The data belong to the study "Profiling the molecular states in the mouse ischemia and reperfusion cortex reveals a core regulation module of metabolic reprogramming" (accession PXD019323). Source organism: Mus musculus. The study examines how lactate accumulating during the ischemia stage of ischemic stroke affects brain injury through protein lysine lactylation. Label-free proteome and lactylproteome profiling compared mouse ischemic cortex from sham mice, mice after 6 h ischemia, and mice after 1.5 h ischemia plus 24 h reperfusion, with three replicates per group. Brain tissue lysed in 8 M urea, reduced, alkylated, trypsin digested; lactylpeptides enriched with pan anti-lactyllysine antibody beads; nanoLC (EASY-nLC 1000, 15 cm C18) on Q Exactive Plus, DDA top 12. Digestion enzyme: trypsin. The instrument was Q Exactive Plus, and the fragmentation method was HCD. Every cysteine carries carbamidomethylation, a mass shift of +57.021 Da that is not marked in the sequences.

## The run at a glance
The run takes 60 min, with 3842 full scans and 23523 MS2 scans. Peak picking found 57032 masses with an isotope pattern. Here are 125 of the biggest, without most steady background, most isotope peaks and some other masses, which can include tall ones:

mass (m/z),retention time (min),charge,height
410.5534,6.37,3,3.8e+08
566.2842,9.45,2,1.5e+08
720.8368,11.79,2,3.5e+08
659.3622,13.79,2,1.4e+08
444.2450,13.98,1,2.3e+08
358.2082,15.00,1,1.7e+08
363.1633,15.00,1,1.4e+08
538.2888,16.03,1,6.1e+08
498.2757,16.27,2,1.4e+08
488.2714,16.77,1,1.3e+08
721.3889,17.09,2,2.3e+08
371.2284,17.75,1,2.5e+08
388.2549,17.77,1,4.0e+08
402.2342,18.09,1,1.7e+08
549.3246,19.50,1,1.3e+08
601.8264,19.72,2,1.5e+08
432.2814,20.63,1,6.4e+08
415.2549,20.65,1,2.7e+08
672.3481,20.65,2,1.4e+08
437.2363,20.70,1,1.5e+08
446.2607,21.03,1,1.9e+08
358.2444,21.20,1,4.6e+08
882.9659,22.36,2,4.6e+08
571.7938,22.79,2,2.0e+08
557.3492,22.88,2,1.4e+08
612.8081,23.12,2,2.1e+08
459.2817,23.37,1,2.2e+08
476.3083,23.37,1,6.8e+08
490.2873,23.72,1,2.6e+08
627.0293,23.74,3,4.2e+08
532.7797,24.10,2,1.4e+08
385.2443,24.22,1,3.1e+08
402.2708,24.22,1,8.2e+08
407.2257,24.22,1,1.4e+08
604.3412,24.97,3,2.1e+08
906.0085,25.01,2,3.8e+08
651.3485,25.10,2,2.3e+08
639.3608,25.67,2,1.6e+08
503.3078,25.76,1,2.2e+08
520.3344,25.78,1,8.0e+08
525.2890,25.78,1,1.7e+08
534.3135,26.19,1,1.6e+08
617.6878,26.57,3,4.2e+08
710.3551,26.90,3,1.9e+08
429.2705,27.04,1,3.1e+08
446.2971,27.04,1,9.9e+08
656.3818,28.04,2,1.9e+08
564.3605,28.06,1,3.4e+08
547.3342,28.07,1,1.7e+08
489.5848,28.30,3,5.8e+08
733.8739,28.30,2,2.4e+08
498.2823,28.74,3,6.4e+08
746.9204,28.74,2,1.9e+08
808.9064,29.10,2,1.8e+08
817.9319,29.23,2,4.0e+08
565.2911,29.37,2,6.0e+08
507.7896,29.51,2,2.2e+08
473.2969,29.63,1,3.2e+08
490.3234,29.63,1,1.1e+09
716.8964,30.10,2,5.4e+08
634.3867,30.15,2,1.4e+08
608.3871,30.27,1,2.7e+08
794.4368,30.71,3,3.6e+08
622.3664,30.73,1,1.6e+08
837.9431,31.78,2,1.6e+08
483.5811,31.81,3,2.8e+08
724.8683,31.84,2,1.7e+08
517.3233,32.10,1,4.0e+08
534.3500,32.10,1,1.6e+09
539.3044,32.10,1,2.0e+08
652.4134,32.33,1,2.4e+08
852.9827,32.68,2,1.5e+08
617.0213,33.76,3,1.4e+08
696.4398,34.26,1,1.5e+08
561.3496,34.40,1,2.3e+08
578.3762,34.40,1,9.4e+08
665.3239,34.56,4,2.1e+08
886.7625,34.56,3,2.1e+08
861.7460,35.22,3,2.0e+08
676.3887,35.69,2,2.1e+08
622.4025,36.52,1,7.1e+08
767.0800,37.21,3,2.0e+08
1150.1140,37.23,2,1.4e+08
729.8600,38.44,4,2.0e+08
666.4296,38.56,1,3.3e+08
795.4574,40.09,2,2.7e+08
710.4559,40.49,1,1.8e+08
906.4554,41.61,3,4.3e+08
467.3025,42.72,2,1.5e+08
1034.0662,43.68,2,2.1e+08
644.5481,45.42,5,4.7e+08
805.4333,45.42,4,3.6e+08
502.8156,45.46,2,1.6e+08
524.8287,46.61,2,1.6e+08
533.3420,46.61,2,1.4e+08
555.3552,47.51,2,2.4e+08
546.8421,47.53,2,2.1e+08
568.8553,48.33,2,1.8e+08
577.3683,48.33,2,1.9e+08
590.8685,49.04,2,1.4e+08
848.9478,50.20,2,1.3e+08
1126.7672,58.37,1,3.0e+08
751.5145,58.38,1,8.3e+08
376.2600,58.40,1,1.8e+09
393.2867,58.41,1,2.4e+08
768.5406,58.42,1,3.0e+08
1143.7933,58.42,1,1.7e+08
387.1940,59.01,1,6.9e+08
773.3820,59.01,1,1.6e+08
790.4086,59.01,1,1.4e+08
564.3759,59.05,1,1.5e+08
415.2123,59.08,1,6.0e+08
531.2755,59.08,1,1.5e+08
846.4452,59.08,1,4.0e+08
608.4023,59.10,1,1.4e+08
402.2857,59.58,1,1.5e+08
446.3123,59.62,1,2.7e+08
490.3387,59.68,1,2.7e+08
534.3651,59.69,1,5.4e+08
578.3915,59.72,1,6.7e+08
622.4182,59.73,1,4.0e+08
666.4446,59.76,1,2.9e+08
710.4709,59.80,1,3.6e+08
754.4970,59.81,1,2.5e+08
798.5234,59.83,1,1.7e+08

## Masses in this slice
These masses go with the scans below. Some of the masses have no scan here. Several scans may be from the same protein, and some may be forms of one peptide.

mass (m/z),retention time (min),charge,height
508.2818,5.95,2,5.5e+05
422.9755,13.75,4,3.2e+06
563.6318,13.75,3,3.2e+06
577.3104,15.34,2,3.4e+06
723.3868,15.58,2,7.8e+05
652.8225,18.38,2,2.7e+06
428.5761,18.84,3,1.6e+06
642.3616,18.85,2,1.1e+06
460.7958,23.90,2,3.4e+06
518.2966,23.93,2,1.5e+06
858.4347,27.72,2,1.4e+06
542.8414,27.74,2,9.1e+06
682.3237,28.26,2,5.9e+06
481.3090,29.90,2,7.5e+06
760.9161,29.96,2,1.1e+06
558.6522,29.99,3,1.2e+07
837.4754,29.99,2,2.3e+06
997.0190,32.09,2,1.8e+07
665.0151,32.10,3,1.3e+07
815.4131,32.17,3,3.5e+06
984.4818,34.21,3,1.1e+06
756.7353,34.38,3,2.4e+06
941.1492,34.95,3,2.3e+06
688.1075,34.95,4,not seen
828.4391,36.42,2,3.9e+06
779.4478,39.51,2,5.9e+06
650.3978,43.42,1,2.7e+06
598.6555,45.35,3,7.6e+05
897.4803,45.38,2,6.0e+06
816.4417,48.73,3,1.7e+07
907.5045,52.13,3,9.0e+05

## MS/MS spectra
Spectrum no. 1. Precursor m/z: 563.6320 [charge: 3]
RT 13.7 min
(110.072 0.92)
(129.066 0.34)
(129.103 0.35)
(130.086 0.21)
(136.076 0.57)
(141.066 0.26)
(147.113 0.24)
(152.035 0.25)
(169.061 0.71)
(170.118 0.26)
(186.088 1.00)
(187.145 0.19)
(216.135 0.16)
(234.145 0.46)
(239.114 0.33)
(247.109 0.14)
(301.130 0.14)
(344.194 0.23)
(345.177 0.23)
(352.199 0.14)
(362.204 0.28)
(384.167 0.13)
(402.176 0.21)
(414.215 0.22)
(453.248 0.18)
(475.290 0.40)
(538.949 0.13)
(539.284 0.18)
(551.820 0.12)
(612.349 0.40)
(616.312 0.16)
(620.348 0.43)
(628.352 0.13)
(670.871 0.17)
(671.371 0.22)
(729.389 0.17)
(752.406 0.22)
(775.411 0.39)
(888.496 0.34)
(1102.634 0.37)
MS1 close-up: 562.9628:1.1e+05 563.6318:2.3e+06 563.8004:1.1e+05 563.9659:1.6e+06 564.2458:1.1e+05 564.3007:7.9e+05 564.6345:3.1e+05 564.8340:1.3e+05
Shortlist:
* GQYTHK(hib)IYHLQSK (0.90)
Protein: Phosphatidylinositol transfer protein alpha isoform (Pitpna, P53810)
Marked peaks: 110.072 immonium H, 129.103 y1-H2O, 130.086 y1-NH3, 136.076 immonium Y, 147.113 y1, 169.061 b2-NH3, 186.088 b2, 216.135 y2-H2O, 234.145 y2, 239.114 int. TH, 301.130 int. YH, 344.194 y3-H2O, 345.177 y3-NH3, 352.199 int. HK(hib), 362.204 y3, 384.167 int. YTH-H2O, 402.176 int. YTH, 414.215 int. IYH, 453.248 int. THK(hib), 475.290 y4, 551.820 y8 2+, 612.349 y5, 616.312 int. YTHK(hib), 620.348 y9 2+, 628.352 int. HK(hib)IY, 670.871 y10 2+, 671.371 y10 2+ isotope, 752.406 y11 2+, 775.411 y6, 888.496 y7, 1102.634 y8

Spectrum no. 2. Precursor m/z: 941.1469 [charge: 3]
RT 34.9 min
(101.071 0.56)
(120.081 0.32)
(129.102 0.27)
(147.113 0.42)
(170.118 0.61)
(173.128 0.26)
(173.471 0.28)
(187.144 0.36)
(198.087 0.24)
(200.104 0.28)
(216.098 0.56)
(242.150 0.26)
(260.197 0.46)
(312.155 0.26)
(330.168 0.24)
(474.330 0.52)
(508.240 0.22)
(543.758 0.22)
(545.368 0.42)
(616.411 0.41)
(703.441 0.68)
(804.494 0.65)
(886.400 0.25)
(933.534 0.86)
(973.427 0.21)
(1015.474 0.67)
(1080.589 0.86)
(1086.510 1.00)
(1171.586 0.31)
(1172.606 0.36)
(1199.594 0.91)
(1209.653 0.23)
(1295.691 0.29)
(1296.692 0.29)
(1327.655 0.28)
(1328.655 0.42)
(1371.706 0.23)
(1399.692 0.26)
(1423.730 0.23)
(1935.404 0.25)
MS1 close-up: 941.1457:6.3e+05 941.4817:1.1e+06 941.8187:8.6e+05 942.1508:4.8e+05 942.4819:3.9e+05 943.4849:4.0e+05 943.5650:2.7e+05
Shortlist:
* LSELDDRADALQAGASQFETSAAK(hib)LK (0.90)
Protein: Vesicle-associated membrane protein 2 (Vamp2, P63044) (or a close relative)
Marked peaks: 101.071 immonium Q, 120.081 immonium F, 129.102 y1-H2O, 147.113 y1, 173.128 a2, 198.087 int. SQ-H2O, 200.104 int. QA, 216.098 int. SQ, 242.150 int. LQ, 260.197 y2, 312.155 b3-H2O, 330.168 b3, 474.330 y3, 508.240 b9 2+, 543.758 b10 2+, 545.368 y4, 616.411 y5, 703.441 y6, 804.494 y7, 933.534 y8, 1015.474 b9, 1080.589 y9, 1086.510 b10, 1199.594 b11, 1295.691 y11, 1296.692 y11 isotope, 1327.655 b12, 1328.655 b12 isotope

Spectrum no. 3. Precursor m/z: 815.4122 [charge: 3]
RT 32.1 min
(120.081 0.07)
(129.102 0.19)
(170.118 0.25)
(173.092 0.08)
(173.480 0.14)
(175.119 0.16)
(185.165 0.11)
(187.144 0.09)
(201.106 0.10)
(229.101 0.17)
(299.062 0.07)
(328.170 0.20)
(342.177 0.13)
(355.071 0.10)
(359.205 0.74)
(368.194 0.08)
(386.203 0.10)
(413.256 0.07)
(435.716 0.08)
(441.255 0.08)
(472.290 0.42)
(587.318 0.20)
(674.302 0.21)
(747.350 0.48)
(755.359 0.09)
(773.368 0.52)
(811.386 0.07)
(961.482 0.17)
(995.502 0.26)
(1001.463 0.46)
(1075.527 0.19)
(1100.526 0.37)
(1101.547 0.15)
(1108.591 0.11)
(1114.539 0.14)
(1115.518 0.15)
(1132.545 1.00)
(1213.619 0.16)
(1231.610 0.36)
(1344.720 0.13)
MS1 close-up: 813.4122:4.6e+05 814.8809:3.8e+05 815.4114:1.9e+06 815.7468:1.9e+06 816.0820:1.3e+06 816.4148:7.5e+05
Shortlist:
* VKDSEDVPMVLVGNK(hib)CDLPSR (0.90)
Protein: GTPase KRas (Kras, P32883)
Marked peaks: 175.119 y1, 201.106 int. PM-CO, 229.101 int. PM, 328.170 int. VPM, 342.177 y3-NH3, 359.205 y3, 386.203 int. GNK(hib), 435.716 b8 2+, 441.255 int. PMVL, 472.290 y4, 587.318 y5, 674.302 b6, 747.350 y6, 755.359 b7-H2O, 773.368 b7, 961.482 y7, 1001.463 b9, 1075.527 y8, 1100.526 b10, 1114.539 y9-H2O, 1115.518 y9-NH3, 1132.545 y9, 1213.619 b11, 1231.610 y10

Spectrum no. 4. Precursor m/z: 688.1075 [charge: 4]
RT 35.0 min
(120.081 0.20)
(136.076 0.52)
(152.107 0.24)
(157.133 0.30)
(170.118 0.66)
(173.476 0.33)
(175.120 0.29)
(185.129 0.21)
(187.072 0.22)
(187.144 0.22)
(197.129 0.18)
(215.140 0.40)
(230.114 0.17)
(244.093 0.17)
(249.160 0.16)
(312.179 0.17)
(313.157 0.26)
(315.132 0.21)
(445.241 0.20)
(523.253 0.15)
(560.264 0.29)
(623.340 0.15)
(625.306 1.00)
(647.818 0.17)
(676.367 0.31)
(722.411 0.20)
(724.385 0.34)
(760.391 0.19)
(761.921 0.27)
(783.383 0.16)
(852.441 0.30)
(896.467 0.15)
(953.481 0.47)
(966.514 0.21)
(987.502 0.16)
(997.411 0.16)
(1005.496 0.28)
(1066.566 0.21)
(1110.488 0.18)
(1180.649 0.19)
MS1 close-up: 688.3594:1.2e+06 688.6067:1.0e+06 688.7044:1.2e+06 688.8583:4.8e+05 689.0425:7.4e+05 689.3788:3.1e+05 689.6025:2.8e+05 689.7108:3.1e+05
Shortlist:
* ALIPHCSEGK(hib)DLYILTGAVPSEHR (0.35)
Protein: Endonuclease domain-containing 1 protein (Endod1, Q8C522), if the peptide is right
Marked peaks: 136.076 immonium Y, 157.133 a2, 175.120 y1, 185.129 b2, 230.114 int. TGA, 312.179 y2, 313.157 y5 2+, 625.306 y5, 852.441 y8, 953.481 y9, 1066.566 y10

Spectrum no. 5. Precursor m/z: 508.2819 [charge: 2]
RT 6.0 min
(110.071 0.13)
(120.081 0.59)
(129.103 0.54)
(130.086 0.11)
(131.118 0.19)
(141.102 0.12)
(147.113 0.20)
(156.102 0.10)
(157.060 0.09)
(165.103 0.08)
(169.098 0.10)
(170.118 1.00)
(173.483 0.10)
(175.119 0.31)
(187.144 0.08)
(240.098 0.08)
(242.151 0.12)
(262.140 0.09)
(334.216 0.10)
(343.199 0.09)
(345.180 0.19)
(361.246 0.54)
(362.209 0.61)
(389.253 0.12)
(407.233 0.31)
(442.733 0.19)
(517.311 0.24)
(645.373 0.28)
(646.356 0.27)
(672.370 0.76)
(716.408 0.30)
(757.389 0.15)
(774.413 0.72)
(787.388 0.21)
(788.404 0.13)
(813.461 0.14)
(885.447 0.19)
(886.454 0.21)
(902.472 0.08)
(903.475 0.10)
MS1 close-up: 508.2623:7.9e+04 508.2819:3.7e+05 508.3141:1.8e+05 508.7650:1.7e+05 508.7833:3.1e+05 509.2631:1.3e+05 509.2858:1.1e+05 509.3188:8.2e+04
Shortlist:
* IQQEQK(hib)R (0.45)
* LQQEQK(hib)R (0.45)
These differ only by I and L, which have the same mass.
Protein: Histone-lysine N-methyltransferase 2A (Kmt2a, P55200) (or a close relative)
Marked peaks under the best match: 175.119 y1, 242.151 b2, 389.253 y2, 442.733 y6-H2O 2+, 517.311 y3, 646.356 y4, 757.389 y5-NH3, 774.413 y5, 885.447 y6-NH3, 886.454 y6-NH3 isotope, 902.472 y6

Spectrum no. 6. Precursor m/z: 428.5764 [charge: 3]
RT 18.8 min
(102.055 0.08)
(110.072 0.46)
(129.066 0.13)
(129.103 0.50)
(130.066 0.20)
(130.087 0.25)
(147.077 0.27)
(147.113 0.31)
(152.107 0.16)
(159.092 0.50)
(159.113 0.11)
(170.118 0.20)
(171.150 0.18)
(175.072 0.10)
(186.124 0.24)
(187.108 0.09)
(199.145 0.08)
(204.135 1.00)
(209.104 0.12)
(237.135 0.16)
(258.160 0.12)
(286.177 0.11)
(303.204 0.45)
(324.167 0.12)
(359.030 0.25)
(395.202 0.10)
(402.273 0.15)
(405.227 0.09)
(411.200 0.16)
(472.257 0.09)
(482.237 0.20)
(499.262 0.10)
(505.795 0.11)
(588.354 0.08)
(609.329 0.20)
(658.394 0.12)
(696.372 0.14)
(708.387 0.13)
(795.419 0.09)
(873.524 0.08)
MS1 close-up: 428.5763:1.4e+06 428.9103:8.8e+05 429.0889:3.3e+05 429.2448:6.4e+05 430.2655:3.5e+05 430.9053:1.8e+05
Shortlist:
* SSVHAK(hib)WVVGK (0.90)
Protein: Small ribosomal subunit protein uS17m (Mrps17, Q9CQE3)
Marked peaks: 110.072 immonium H, 129.103 y1-H2O, 130.087 y1-NH3, 147.077 a2, 147.113 y1, 152.107 y3 2+, 159.092 immonium W, 171.150 int. VV-CO, 175.072 b2, 186.124 y2-H2O, 187.108 y2-NH3, 199.145 int. VV, 204.135 y2, 209.104 int. HA, 237.135 int. VH, 286.177 y3-NH3, 303.204 y3, 324.167 int. SVH, 395.202 int. SVHA, 402.273 y4, 411.200 b4, 472.257 int. AK(hib)W, 482.237 b5, 505.795 y8 2+, 588.354 y5, 696.372 b6, 873.524 y7

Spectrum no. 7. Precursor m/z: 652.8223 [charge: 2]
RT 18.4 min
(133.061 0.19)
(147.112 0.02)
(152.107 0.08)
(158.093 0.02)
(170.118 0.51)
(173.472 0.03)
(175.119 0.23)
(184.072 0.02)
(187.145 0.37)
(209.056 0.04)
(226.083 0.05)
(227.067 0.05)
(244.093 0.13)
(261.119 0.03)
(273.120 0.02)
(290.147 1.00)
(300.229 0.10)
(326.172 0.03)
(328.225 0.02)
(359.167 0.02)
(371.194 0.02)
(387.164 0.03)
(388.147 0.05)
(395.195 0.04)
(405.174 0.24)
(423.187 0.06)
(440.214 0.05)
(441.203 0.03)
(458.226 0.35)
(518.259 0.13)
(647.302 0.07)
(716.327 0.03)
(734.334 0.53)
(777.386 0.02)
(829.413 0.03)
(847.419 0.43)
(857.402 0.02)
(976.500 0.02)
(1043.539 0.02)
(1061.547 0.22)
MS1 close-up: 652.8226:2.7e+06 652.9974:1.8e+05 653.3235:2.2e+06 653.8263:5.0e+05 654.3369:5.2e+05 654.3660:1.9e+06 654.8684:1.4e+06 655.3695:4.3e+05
Shortlist:
* DQK(hib)LSELDDR (0.90)
Protein: Vesicle-associated membrane protein 2 (Vamp2, P63044) (or a close relative)
Marked peaks: 158.093 y1-NH3, 175.119 y1, 226.083 b2-H2O, 227.067 b2-NH3, 244.093 b2, 273.120 y2-NH3, 290.147 y2, 300.229 int. K(hib)L-CO, 328.225 int. K(hib)L, 387.164 y3-H2O, 388.147 y3-NH3, 405.174 y3, 440.214 b3-H2O, 441.203 b3-NH3, 458.226 b3, 518.259 y4, 647.302 y5, 716.327 y6-H2O, 734.334 y6, 829.413 y7-H2O, 847.419 y7, 1043.539 y8-H2O, 1061.547 y8

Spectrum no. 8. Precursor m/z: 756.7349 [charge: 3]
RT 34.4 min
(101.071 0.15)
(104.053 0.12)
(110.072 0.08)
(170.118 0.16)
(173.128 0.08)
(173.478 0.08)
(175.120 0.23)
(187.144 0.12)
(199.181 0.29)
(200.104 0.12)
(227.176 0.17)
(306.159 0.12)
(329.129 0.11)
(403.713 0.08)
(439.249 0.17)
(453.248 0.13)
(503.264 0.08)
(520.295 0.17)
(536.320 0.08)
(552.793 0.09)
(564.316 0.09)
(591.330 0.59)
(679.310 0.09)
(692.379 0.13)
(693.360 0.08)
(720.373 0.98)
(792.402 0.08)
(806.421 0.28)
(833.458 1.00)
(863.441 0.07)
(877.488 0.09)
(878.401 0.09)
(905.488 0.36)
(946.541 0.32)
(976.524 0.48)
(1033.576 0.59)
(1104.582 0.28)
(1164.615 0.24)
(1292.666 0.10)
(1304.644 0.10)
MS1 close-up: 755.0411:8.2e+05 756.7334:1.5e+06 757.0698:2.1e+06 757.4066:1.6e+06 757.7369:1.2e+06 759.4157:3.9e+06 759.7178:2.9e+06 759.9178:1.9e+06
Shortlist:
* ILEAHQNVAQMSLIEAK(hib)MR (0.90)
Protein: Fermitin family homolog 2 (Fermt2, Q8CIB5)
Marked peaks: 101.071 immonium Q, 104.053 immonium M, 110.072 immonium H, 175.120 y1, 199.181 a2, 200.104 int. AQ, 227.176 b2, 306.159 y2, 403.713 b7 2+, 453.248 b8 2+, 503.264 y3-NH3, 520.295 y3, 536.320 a5, 552.793 b10 2+, 564.316 b5, 591.330 y4, 692.379 b6, 720.373 y5, 806.421 b7, 833.458 y6, 877.488 a8, 905.488 b8, 946.541 y7, 976.524 b9, 1033.576 y8, 1104.582 b10, 1164.615 y9, 1292.666 y10, 1304.644 b12-H2O

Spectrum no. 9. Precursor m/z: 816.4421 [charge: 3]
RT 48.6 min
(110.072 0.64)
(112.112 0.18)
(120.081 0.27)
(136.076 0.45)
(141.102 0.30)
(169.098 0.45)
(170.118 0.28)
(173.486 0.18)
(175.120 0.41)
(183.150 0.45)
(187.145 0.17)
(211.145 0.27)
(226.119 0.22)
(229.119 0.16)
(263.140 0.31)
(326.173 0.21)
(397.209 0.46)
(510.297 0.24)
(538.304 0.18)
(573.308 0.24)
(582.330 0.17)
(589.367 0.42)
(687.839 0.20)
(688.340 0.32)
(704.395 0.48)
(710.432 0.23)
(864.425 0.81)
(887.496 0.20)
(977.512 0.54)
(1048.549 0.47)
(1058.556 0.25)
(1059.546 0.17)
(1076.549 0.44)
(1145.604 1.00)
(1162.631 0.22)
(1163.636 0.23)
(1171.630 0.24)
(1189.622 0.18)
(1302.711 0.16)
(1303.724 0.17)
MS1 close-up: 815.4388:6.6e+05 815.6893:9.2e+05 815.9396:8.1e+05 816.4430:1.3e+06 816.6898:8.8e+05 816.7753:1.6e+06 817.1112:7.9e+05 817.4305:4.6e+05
Shortlist:
* LDYFLLSHSLLPALCDSK(hib)IR (0.90)
Protein: DNA repair nuclease/redox regulator APEX1 (Apex1, P28352)
Marked peaks: 110.072 immonium H, 120.081 immonium F, 136.076 immonium Y, 141.102 int. PA-CO, 169.098 int. PA, 175.120 y1, 183.150 int. LP-CO, 211.145 int. LP, 229.119 b2, 573.308 y9 2+, 589.367 y4, 704.395 y5, 864.425 y6, 977.512 y7, 1048.549 y8, 1076.549 b9, 1145.604 y9, 1171.630 b10-H2O, 1189.622 b10, 1302.711 b11, 1303.724 b11 isotope

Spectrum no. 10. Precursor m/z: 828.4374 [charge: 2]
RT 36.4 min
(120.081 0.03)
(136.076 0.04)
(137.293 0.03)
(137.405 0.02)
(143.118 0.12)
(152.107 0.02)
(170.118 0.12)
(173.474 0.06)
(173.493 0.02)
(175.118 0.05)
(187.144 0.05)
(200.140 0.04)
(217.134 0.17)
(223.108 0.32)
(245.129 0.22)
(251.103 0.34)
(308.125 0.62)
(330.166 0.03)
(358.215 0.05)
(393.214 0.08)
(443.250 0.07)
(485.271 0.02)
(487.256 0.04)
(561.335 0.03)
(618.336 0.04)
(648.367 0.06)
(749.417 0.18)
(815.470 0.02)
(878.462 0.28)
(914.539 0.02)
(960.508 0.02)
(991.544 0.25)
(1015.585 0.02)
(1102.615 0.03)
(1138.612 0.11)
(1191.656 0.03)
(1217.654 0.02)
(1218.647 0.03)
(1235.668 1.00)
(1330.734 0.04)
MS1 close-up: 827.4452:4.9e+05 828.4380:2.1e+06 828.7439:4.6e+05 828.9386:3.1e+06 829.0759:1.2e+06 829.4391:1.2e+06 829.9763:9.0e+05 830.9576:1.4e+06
Shortlist:
* SYGIPFIETSAK(hib)TR (0.90)
Protein: GTPase KRas (Kras, P32883) (or a close relative)
Marked peaks: 120.081 immonium F, 136.076 immonium Y, 175.118 y1, 217.134 int. PF-CO, 223.108 a2, 245.129 int. PF, 251.103 b2, 308.125 b3, 358.215 int. IPF, 487.256 int. PFIE, 561.335 y4, 618.336 y10 2+, 648.367 y5, 749.417 y6, 878.462 y7, 991.544 y8, 1138.612 y9, 1217.654 y10-H2O, 1218.647 y10-NH3, 1235.668 y10, 1330.734 y11-H2O

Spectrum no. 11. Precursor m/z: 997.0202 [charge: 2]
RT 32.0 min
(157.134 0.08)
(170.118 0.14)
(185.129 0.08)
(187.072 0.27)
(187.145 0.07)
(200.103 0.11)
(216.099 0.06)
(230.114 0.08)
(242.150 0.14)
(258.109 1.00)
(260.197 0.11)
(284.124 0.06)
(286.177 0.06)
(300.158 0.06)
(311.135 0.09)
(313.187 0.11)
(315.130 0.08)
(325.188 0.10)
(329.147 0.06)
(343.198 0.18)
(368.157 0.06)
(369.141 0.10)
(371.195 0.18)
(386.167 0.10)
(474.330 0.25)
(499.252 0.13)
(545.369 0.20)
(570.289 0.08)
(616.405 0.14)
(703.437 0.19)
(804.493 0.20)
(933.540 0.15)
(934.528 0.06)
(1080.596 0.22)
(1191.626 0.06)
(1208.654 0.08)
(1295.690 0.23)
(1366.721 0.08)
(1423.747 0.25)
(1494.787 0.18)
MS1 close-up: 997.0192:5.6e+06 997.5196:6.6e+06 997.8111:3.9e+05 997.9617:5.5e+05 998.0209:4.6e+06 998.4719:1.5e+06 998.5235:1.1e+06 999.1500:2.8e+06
Compared with scan 2, this peptide measures about 828.39 Da lighter. The peaks in common include that scan's y2, y3, y4, y5, y6, y7, y9 and y11. Shifted by that mass: that scan's b11 to 371.195 (b4 here), b12 to 499.252 (b5 here).
Shortlist:
* ADALQAGASQFETSAAK(hib)LK (0.90)
Protein: Vesicle-associated membrane protein 2 (Vamp2, P63044) (or a close relative)
Marked peaks: 157.134 int. AL-CO, 185.129 int. AL, 187.072 b2, 200.103 int. QA, 216.099 int. SQ, 230.114 a3, 242.150 int. LQ, 258.109 b3, 260.197 y2, 286.177 int. AK(hib), 300.158 int. DAL, 313.187 int. ALQ, 343.198 a4, 371.195 b4, 474.330 y3, 499.252 b5, 545.369 y4, 570.289 b6, 616.405 y5, 703.437 y6, 804.493 y7, 1080.596 y9, 1191.626 y10-NH3, 1208.654 y10, 1295.690 y11, 1366.721 y12, 1423.747 y13, 1494.787 y14

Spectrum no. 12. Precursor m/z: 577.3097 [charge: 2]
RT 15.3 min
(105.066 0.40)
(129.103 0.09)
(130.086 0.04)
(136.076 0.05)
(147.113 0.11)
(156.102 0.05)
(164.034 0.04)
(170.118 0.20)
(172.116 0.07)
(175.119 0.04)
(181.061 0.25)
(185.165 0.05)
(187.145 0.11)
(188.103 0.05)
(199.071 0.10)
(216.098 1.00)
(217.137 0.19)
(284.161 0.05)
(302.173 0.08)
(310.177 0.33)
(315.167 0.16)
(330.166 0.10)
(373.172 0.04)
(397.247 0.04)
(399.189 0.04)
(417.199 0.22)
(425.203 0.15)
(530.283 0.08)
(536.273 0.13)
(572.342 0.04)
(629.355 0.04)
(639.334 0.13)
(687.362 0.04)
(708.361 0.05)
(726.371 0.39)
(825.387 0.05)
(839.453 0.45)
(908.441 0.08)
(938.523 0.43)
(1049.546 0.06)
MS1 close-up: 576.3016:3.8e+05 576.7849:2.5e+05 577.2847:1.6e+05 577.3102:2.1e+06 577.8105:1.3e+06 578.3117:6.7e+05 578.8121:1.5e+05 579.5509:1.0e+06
Shortlist:
* SQVLSK(hib)DYK (0.90)
Protein: Phosphatidylinositol transfer protein alpha isoform (Pitpna, P53810)
Marked peaks: 129.103 y1-H2O, 130.086 y1-NH3, 136.076 immonium Y, 147.113 y1, 188.103 a2, 199.071 b2-NH3, 216.098 b2, 284.161 int. SK(hib)-H2O, 302.173 int. SK(hib), 310.177 y2, 315.167 b3, 330.166 int. K(hib)D, 399.189 int. SK(hib)D-H2O, 417.199 int. SK(hib)D, 425.203 y3, 530.283 int. LSK(hib)D, 639.334 y4, 708.361 y5-H2O, 726.371 y5, 839.453 y6, 938.523 y7, 1049.546 y8-NH3

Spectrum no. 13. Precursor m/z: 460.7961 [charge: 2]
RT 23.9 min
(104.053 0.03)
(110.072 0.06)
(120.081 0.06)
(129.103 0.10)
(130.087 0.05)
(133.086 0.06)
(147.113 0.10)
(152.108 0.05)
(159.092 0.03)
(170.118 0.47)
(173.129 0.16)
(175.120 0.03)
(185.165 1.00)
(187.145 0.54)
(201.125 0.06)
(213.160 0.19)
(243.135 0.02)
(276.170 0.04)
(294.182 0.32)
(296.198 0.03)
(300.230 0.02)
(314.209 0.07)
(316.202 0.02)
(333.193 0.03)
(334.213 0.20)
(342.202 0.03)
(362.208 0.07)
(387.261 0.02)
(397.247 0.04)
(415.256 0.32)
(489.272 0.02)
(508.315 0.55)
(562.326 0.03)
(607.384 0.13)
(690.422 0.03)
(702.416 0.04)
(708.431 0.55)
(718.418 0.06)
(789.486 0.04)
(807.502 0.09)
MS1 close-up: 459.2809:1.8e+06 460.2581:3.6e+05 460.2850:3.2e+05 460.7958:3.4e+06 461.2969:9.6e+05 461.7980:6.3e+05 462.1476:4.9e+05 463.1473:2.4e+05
Shortlist:
* LVTVK(hib)FK (0.90)
Protein: Phosphatidylinositol transfer protein alpha isoform (Pitpna, P53810)
Marked peaks: 120.081 immonium F, 129.103 y1-H2O, 130.087 y1-NH3, 147.113 y1, 173.129 int. VT-CO, 185.165 a2, 201.125 int. VT, 213.160 b2, 276.170 y2-H2O, 294.182 y2, 296.198 b3-H2O, 314.209 b3, 334.213 int. K(hib)F-CO, 362.208 int. K(hib)F, 397.247 int. TVK(hib)-H2O, 415.256 int. TVK(hib), 508.315 y3, 562.326 int. TVK(hib)F, 607.384 y4, 690.422 y5-H2O, 708.431 y5, 789.486 y6-H2O, 807.502 y6

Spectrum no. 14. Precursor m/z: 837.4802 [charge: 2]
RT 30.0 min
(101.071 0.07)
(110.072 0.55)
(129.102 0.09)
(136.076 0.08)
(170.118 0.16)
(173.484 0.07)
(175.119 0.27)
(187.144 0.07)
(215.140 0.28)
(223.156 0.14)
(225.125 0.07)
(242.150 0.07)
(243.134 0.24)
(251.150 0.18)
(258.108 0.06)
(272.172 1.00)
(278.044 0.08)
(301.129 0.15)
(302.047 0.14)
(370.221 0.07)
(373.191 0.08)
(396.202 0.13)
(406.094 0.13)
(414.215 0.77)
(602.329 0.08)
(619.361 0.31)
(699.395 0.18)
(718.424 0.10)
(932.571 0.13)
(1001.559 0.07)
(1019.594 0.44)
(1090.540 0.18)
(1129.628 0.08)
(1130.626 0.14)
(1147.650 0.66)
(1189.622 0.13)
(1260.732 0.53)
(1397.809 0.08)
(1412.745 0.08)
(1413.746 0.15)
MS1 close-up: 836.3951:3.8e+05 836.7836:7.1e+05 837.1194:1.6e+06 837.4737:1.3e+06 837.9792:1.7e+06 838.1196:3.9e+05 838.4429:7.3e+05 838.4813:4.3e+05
Shortlist:
* IYHLQSK(hib)VPTFVR (0.90)
Protein: Phosphatidylinositol transfer protein alpha isoform (Pitpna, P53810)
Marked peaks: 101.071 immonium Q, 110.072 immonium H, 136.076 immonium Y, 175.119 y1, 223.156 int. HL-CO, 242.150 int. LQ, 251.150 int. HL, 301.129 int. YH, 396.202 b3-H2O, 414.215 b3, 602.329 y5-NH3, 619.361 y5, 699.395 y11 2+, 718.424 y6, 932.571 y7, 1001.559 y8-H2O, 1019.594 y8, 1129.628 y9-H2O, 1130.626 y9-NH3, 1147.650 y9, 1260.732 y10, 1397.809 y11

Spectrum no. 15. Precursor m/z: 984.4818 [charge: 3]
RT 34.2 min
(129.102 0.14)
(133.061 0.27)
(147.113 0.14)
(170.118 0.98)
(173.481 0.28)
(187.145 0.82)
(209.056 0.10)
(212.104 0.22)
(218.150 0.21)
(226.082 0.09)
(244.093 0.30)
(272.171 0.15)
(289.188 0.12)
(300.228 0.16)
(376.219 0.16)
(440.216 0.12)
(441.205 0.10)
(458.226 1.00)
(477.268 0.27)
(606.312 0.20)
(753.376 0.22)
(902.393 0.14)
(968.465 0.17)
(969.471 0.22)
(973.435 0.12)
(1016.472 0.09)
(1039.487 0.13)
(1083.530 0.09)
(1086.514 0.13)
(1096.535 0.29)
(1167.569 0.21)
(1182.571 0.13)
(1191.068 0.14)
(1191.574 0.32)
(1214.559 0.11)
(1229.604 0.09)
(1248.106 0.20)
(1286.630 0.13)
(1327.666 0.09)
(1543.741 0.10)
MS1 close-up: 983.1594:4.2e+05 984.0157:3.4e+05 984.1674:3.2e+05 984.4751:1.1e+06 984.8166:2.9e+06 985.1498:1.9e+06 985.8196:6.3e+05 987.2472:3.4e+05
Shortlist:
* DQK(hib)LSELDDRADALQAGASQFETSAAK (0.90)
Protein: Vesicle-associated membrane protein 2 (Vamp2, P63044) (or a close relative)
Marked peaks: 129.102 y1-H2O, 147.113 y1, 218.150 y2, 226.082 b2-H2O, 244.093 b2, 289.188 y3, 376.219 y4, 440.216 b3-H2O, 441.205 b3-NH3, 458.226 b3, 477.268 y5, 606.312 y6, 753.376 y7, 968.465 y9, 1096.535 y11, 1167.569 y12, 1191.068 y23 2+, 1191.574 y23 2+ isotope, 1286.630 b10, 1543.741 b13

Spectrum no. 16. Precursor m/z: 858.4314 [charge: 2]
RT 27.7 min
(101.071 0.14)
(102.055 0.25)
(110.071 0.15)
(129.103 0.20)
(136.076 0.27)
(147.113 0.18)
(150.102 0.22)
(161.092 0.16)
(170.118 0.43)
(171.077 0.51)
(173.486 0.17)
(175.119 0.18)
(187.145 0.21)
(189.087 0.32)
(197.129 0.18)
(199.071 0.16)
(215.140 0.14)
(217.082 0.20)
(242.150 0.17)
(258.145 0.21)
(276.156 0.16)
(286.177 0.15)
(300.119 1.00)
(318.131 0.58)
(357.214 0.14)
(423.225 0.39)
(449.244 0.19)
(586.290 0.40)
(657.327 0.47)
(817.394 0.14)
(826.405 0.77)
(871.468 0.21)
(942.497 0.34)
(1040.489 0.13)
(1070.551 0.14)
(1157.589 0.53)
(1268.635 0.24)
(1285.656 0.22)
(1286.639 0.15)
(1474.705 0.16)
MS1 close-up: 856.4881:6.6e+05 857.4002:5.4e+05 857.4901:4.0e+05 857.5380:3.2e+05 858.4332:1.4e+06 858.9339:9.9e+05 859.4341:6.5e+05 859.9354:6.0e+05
Shortlist:
* TSEIQSQAK(hib)AYFEK (0.90)
Protein: Apolipoprotein A-II (Apoa2, P09813)
Marked peaks: 101.071 immonium Q, 102.055 immonium E, 129.103 y1-H2O, 136.076 immonium Y, 147.113 y1, 161.092 a2, 171.077 b2-H2O, 189.087 b2, 199.071 int. SE-H2O, 217.082 int. SE, 242.150 int. IQ, 258.145 y2-H2O, 276.156 y2, 286.177 int. AK(hib), 300.119 b3-H2O, 318.131 b3, 357.214 int. AK(hib)A, 423.225 y3, 449.244 int. K(hib)AY, 586.290 y4, 657.327 y5, 871.468 y6, 942.497 y7, 1070.551 y8, 1157.589 y9, 1285.656 y10

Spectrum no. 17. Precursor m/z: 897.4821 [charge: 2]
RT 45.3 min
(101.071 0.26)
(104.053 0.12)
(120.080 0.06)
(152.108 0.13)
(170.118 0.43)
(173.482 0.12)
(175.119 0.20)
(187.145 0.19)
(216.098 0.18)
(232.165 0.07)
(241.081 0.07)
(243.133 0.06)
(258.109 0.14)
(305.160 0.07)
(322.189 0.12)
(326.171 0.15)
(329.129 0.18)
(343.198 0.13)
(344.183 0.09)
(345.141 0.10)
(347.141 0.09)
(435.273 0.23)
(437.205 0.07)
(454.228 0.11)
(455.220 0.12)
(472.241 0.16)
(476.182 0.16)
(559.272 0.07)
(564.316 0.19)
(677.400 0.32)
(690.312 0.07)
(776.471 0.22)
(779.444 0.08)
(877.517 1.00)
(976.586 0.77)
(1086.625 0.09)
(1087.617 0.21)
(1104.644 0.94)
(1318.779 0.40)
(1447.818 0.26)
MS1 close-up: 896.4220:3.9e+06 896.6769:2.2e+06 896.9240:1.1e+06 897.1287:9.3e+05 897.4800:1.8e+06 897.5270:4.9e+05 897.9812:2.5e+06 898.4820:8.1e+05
Shortlist:
* MSQEK(hib)QVTVLELFR (0.90)
Protein: Solute carrier family 2, facilitated glucose transporter member 3 (Slc2a3, P32037)
Marked peaks: 101.071 immonium Q, 104.053 immonium M, 120.080 immonium F, 175.119 y1, 216.098 int. SQ, 243.133 int. LE, 258.109 int. QE, 305.160 y2-NH3, 322.189 y2, 326.171 int. EK(hib)-H2O, 329.129 b3-H2O, 343.198 int. K(hib)Q, 344.183 int. EK(hib), 345.141 int. SQE, 347.141 b3, 435.273 y3, 454.228 int. QEK(hib)-H2O, 472.241 int. QEK(hib), 476.182 b4, 559.272 int. SQEK(hib), 564.316 y4, 677.400 y5, 690.312 b5, 776.471 y6, 779.444 y12-H2O 2+, 877.517 y7, 976.586 y8, 1086.625 y9-H2O, 1087.617 y9-NH3, 1104.644 y9, 1318.779 y10, 1447.818 y11

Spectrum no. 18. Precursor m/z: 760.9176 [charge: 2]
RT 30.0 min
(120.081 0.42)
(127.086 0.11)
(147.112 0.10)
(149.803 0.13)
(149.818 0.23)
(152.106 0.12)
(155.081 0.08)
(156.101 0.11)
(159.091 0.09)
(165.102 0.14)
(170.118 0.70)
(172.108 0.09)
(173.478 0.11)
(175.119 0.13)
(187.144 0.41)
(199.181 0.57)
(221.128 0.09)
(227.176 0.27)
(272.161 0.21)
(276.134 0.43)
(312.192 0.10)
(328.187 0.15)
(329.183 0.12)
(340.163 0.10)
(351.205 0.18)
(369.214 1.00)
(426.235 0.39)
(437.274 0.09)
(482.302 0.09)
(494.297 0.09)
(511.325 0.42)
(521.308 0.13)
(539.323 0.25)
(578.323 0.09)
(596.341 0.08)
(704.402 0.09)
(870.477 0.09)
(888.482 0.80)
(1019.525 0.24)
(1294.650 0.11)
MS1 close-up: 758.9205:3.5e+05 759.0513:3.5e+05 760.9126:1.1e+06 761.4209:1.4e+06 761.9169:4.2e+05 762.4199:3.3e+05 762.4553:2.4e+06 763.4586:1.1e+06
Shortlist:
* LIFQMPQNK(lac)TTK (0.35)
* LIFQMPQNKTTK(lac) (0.05)
The site of the modification is ambiguous.
Protein: IQ motif containing GTPase activating protein 3 (Iqgap3, F8VQ29), if the peptide is right
Marked peaks under the best match: 120.081 immonium F, 147.112 y1, 199.181 a2, 227.176 b2, 340.163 int. PQN, 870.477 y7-H2O, 888.482 y7, 1019.525 y8, 1294.650 y10

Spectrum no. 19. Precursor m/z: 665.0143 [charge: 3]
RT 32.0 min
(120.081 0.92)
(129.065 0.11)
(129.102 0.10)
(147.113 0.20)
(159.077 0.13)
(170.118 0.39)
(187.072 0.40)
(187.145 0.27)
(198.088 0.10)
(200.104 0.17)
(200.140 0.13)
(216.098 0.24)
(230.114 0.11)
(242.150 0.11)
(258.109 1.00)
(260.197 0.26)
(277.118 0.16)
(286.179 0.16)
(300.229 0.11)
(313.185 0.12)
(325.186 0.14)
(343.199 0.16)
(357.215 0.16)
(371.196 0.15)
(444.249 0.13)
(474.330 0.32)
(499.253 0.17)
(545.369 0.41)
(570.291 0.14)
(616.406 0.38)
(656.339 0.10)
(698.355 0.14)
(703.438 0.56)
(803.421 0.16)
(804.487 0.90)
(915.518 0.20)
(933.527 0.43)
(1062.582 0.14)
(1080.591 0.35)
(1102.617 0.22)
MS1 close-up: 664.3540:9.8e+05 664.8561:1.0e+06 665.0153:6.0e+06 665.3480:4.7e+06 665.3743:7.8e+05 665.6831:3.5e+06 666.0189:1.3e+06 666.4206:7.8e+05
The same neutral mass as scan 11, at another charge and at about the same time. Shared peaks include scan 11's b6, y2, y3, y4, y5, y6, y7 and y9.
Shortlist:
* ADALQAGASQFETSAAK(hib)LK (0.90)
Protein: Vesicle-associated membrane protein 2 (Vamp2, P63044) (or a close relative)
Marked peaks: 120.081 immonium F, 129.065 int. AG, 129.102 y1-H2O, 147.113 y1, 159.077 a2, 187.072 b2, 198.088 int. SQ-H2O, 200.104 int. QA, 216.098 int. SQ, 230.114 a3, 242.150 int. LQ, 258.109 b3, 260.197 y2, 277.118 int. FE, 286.179 int. AK(hib), 313.185 int. ALQ, 343.199 a4, 357.215 int. AAK(hib), 371.196 b4, 444.249 int. SAAK(hib), 474.330 y3, 499.253 b5, 545.369 y4, 570.291 b6, 616.406 y5, 698.355 b8, 703.438 y6, 804.487 y7, 915.518 y8-H2O, 933.527 y8, 1062.582 y9-H2O, 1080.591 y9

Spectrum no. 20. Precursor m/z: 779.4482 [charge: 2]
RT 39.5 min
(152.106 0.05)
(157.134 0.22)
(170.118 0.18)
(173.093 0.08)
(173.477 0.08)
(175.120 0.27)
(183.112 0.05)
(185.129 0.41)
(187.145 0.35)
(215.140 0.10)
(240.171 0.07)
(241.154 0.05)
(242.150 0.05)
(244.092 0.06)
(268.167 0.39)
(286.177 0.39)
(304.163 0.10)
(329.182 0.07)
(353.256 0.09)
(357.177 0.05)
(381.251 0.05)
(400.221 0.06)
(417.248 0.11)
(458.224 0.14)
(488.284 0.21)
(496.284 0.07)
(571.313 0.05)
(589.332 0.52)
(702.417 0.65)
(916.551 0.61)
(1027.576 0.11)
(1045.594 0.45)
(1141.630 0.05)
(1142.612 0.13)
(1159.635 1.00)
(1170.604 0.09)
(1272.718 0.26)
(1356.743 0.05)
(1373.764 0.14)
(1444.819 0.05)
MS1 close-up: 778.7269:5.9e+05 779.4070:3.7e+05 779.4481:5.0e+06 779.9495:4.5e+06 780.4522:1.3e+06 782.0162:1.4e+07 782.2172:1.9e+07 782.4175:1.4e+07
Shortlist:
* LATLNEK(hib)LTALER (0.90)
Protein: Protein BRICK1 (Brk1, Q91VR8)
Marked peaks: 157.134 a2, 173.093 int. AT, 175.120 y1, 185.129 b2, 187.145 int. TL-CO, 215.140 int. TL, 244.092 int. NE, 268.167 b3-H2O, 286.177 b3, 304.163 y2, 329.182 int. TLN, 357.177 int. LNE, 381.251 b4-H2O, 400.221 y3-NH3, 417.248 y3, 458.224 int. NEK(hib), 488.284 y4, 571.313 int. LNEK(hib), 589.332 y5, 702.417 y6, 916.551 y7, 1027.576 y8-H2O, 1045.594 y8, 1142.612 y9-NH3, 1159.635 y9, 1272.718 y10, 1356.743 y11-NH3, 1373.764 y11

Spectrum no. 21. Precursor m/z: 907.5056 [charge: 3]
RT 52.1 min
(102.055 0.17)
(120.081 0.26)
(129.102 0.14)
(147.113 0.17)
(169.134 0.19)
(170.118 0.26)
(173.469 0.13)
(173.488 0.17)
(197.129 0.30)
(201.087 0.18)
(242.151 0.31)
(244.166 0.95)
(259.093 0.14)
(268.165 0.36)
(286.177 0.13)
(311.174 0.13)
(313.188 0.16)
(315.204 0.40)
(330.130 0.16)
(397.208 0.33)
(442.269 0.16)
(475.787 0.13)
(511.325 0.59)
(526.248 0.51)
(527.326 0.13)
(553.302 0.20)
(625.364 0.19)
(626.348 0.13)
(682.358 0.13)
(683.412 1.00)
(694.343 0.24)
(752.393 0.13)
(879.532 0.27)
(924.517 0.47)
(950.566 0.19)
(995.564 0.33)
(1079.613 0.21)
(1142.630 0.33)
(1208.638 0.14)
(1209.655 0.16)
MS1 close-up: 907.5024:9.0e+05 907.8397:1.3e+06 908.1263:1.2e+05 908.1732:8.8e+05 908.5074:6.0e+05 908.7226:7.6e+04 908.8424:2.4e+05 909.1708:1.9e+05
Shortlist:
* LQAK(hib)GVPVAEEVSALFAGELNPVAPK (0.80)
Protein: AP-3 complex subunit delta-1 (Ap3d1, O54774), if the peptide is right
Marked peaks: 102.055 immonium E, 120.081 immonium F, 129.102 y1-H2O, 147.113 y1, 169.134 int. VP-CO, 197.129 int. VP, 201.087 int. AE, 242.151 b2, 244.166 y2, 259.093 int. EE, 268.165 int. PVA, 286.177 int. AK(hib), 311.174 int. NPV, 313.188 b3, 315.204 y3, 330.130 int. AEE, 397.208 int. PVAE, 442.269 int. AK(hib)GV, 475.787 b9 2+, 511.325 y5, 526.248 int. PVAEE, 527.326 b4, 625.364 y6, 683.412 b6, 879.532 b8, 924.517 y9, 950.566 b9, 995.564 y10, 1079.613 b10, 1142.630 y11, 1208.638 b11

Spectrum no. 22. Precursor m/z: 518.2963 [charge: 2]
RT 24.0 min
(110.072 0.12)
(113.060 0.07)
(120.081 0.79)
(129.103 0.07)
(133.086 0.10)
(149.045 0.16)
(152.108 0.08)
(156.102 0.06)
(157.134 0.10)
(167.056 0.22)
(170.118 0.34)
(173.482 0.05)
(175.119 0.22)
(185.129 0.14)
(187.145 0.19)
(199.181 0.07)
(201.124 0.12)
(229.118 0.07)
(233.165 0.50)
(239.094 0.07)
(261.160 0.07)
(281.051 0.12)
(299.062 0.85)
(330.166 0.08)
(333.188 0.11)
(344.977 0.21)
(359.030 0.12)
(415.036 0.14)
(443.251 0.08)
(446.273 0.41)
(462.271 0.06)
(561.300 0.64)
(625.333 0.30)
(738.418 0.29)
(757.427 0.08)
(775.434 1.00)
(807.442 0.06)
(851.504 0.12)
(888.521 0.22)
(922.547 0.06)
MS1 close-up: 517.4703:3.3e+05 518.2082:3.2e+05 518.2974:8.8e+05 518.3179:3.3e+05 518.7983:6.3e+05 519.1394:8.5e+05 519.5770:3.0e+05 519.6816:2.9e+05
Shortlist:
* FLK(hib)DLASR (0.90)
Protein: DNA repair nuclease/redox regulator APEX1 (Apex1, P28352)
Marked peaks: 120.081 immonium F, 157.134 int. LA-CO, 175.119 y1, 185.129 int. LA, 201.124 int. DL-CO, 229.118 int. DL, 233.165 a2, 261.160 b2, 330.166 int. K(hib)D, 333.188 y3, 443.251 int. LK(hib)D, 446.273 y4, 561.300 y5, 775.434 y6, 888.521 y7

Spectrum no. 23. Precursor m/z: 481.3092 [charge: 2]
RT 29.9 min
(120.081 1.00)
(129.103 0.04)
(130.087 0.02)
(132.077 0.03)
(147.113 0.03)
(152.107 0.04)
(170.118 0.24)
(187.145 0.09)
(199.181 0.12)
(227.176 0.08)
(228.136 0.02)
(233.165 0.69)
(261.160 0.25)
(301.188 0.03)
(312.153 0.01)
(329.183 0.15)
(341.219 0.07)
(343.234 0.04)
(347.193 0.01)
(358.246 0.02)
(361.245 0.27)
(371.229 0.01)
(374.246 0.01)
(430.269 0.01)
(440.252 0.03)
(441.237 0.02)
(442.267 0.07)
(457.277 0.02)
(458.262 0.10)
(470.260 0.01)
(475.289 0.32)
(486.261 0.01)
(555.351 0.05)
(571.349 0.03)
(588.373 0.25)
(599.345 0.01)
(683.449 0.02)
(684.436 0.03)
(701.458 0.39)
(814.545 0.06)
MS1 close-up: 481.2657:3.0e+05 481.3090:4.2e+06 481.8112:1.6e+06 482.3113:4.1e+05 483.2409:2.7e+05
Shortlist:
* FLLINK(hib)K (0.90)
Protein: Solute carrier family 2, facilitated glucose transporter member 3 (Slc2a3, P32037)
Marked peaks: 120.081 immonium F, 129.103 y1-H2O, 130.087 y1-NH3, 147.113 y1, 199.181 int. LL-CO, 227.176 int. LL, 228.136 int. IN, 233.165 a2, 261.160 b2, 301.188 int. NK(hib)-CO, 329.183 int. NK(hib), 341.219 int. LIN, 343.234 y2-H2O, 361.245 y2, 374.246 b3, 442.267 int. INK(hib), 457.277 y3-H2O, 458.262 y3-NH3, 475.289 y3, 555.351 int. LINK(hib), 571.349 y4-NH3, 588.373 y4, 684.436 y5-NH3, 701.458 y5, 814.545 y6

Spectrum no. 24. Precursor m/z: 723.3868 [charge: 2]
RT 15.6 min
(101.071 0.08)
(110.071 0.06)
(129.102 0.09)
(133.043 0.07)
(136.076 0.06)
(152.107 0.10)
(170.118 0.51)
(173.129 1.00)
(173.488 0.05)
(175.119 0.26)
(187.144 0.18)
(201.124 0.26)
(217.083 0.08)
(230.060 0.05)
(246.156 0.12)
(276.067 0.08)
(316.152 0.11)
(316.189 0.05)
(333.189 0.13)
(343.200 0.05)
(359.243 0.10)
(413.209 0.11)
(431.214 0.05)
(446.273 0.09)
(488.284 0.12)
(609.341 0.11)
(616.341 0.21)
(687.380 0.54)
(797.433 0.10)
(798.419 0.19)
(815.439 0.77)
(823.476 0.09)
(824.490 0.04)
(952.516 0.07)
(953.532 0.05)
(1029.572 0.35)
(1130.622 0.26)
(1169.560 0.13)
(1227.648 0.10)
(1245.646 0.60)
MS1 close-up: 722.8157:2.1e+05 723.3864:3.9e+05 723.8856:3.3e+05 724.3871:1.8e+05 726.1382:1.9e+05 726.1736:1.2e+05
Shortlist:
* TVDTK(hib)QAQELAR (0.90)
Protein: GTPase KRas (Kras, P32883)
Marked peaks: 101.071 immonium Q, 173.129 a2, 175.119 y1, 201.124 b2, 217.083 int. DT, 246.156 y2, 316.152 b3, 316.189 int. TK(hib), 343.200 int. K(hib)Q, 359.243 y3, 431.214 int. DTK(hib), 488.284 y4, 616.341 y5, 687.380 y6, 797.433 y7-H2O, 798.419 y7-NH3, 815.439 y7, 1029.572 y8, 1130.622 y9, 1245.646 y10

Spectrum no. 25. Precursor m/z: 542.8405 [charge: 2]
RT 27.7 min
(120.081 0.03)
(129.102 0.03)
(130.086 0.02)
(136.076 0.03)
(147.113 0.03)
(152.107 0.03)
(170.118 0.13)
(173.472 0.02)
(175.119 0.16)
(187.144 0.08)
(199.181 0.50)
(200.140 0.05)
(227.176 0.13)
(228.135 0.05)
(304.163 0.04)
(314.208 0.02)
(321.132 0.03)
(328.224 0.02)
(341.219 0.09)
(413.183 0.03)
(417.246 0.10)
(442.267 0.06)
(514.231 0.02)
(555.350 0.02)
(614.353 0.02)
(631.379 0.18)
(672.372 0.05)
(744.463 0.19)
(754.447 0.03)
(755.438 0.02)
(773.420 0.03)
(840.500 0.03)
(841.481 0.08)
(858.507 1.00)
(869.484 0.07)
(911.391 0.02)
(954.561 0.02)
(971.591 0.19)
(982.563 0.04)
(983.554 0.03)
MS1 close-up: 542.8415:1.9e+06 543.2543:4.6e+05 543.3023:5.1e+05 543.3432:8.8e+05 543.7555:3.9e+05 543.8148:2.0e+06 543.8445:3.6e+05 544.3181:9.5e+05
Shortlist:
* IINLK(hib)LER (0.90)
Protein: Sodium channel regulatory subunit beta-2 (Scn2b, Q56A07)
Marked peaks: 175.119 y1, 199.181 a2, 200.140 int. IN-CO, 227.176 b2, 228.135 int. IN, 304.163 y2, 328.224 int. LK(hib), 341.219 b3, 417.246 y3, 442.267 int. NLK(hib), 555.350 int. INLK(hib), 614.353 y4-NH3, 631.379 y4, 744.463 y5, 840.500 y6-H2O, 841.481 y6-NH3, 858.507 y6, 954.561 y7-NH3, 971.591 y7

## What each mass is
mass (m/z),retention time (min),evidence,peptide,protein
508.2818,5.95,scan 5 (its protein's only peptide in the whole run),IQQEQK(hib)R (I or L uncertain),Kmt2a (or a close relative) (rests on one peptide)
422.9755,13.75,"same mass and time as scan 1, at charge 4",GQYTHK(hib)IYHLQSK,Pitpna
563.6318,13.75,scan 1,GQYTHK(hib)IYHLQSK,Pitpna
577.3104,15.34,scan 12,SQVLSK(hib)DYK,Pitpna
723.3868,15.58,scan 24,TVDTK(hib)QAQELAR,Kras
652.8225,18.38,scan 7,DQK(hib)LSELDDR,Vamp2 (or a close relative)
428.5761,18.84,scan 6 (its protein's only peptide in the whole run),SSVHAK(hib)WVVGK,Mrps17 (rests on one peptide)
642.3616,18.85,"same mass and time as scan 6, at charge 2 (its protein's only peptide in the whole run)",SSVHAK(hib)WVVGK,Mrps17 (rests on one peptide)
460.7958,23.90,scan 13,LVTVK(hib)FK,Pitpna
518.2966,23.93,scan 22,FLK(hib)DLASR,Apex1
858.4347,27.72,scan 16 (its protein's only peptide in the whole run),TSEIQSQAK(hib)AYFEK,Apoa2 (rests on one peptide)
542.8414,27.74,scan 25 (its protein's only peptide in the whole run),IINLK(hib)LER,Scn2b (rests on one peptide)
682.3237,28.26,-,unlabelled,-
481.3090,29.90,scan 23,FLLINK(hib)K,Slc2a3
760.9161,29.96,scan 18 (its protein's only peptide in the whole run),LIFQMPQNK(lac)TTK (only a guess),"Iqgap3, if the peptide is right (rests on one peptide)"
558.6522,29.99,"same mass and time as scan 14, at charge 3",IYHLQSK(hib)VPTFVR,Pitpna
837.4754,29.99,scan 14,IYHLQSK(hib)VPTFVR,Pitpna
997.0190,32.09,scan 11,ADALQAGASQFETSAAK(hib)LK,Vamp2 (or a close relative)
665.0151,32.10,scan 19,ADALQAGASQFETSAAK(hib)LK,Vamp2 (or a close relative)
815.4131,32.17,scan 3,VKDSEDVPMVLVGNK(hib)CDLPSR,Kras
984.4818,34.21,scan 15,DQK(hib)LSELDDRADALQAGASQFETSAAK,Vamp2 (or a close relative)
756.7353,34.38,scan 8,ILEAHQNVAQMSLIEAK(hib)MR,Fermt2
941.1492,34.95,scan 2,LSELDDRADALQAGASQFETSAAK(hib)LK,Vamp2 (or a close relative)
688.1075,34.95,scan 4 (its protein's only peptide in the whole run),ALIPHCSEGK(hib)DLYILTGAVPSEHR (only a guess),"Endod1, if the peptide is right (rests on one peptide)"
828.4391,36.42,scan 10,SYGIPFIETSAK(hib)TR,Kras (or a close relative)
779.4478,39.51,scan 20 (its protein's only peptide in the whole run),LATLNEK(hib)LTALER,Brk1 (rests on one peptide)
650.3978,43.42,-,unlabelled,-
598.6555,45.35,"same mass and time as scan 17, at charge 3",MSQEK(hib)QVTVLELFR,Slc2a3
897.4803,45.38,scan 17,MSQEK(hib)QVTVLELFR,Slc2a3
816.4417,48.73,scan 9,LDYFLLSHSLLPALCDSK(hib)IR,Apex1
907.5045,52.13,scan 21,LQAK(hib)GVPVAEEVSALFAGELNPVAPK (uncertain),"Ap3d1, if the peptide is right"

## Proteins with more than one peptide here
- Scans 1, 12, 13 and 14: 4 peptides of Phosphatidylinositol transfer protein alpha isoform (Pitpna, P53810). These scans cover residues 56-74, 148-156 and 196-202 of its 271 residues.
- Scans 2, 7, 11, 15 and 19: 4 peptides of Vesicle-associated membrane protein 2 (Vamp2, P63044). These scans cover residues 57-85 of its 116 residues. Each could also come from a close relative.
- Scans 3, 10 and 24: 3 peptides of GTPase KRas (Kras, P32883). These scans cover residues 103-149 of its 189 residues. 1 of the peptides could also come from a close relative.
- Scans 9 and 22: 2 peptides of DNA repair nuclease/redox regulator APEX1 (Apex1, P28352). These scans cover residues 194-201 and 281-300 of its 317 residues.
- Scans 17 and 23: 2 peptides of Solute carrier family 2, facilitated glucose transporter member 3 (Slc2a3, P32037). These scans cover residues 211-217 and 249-262 of its 493 residues.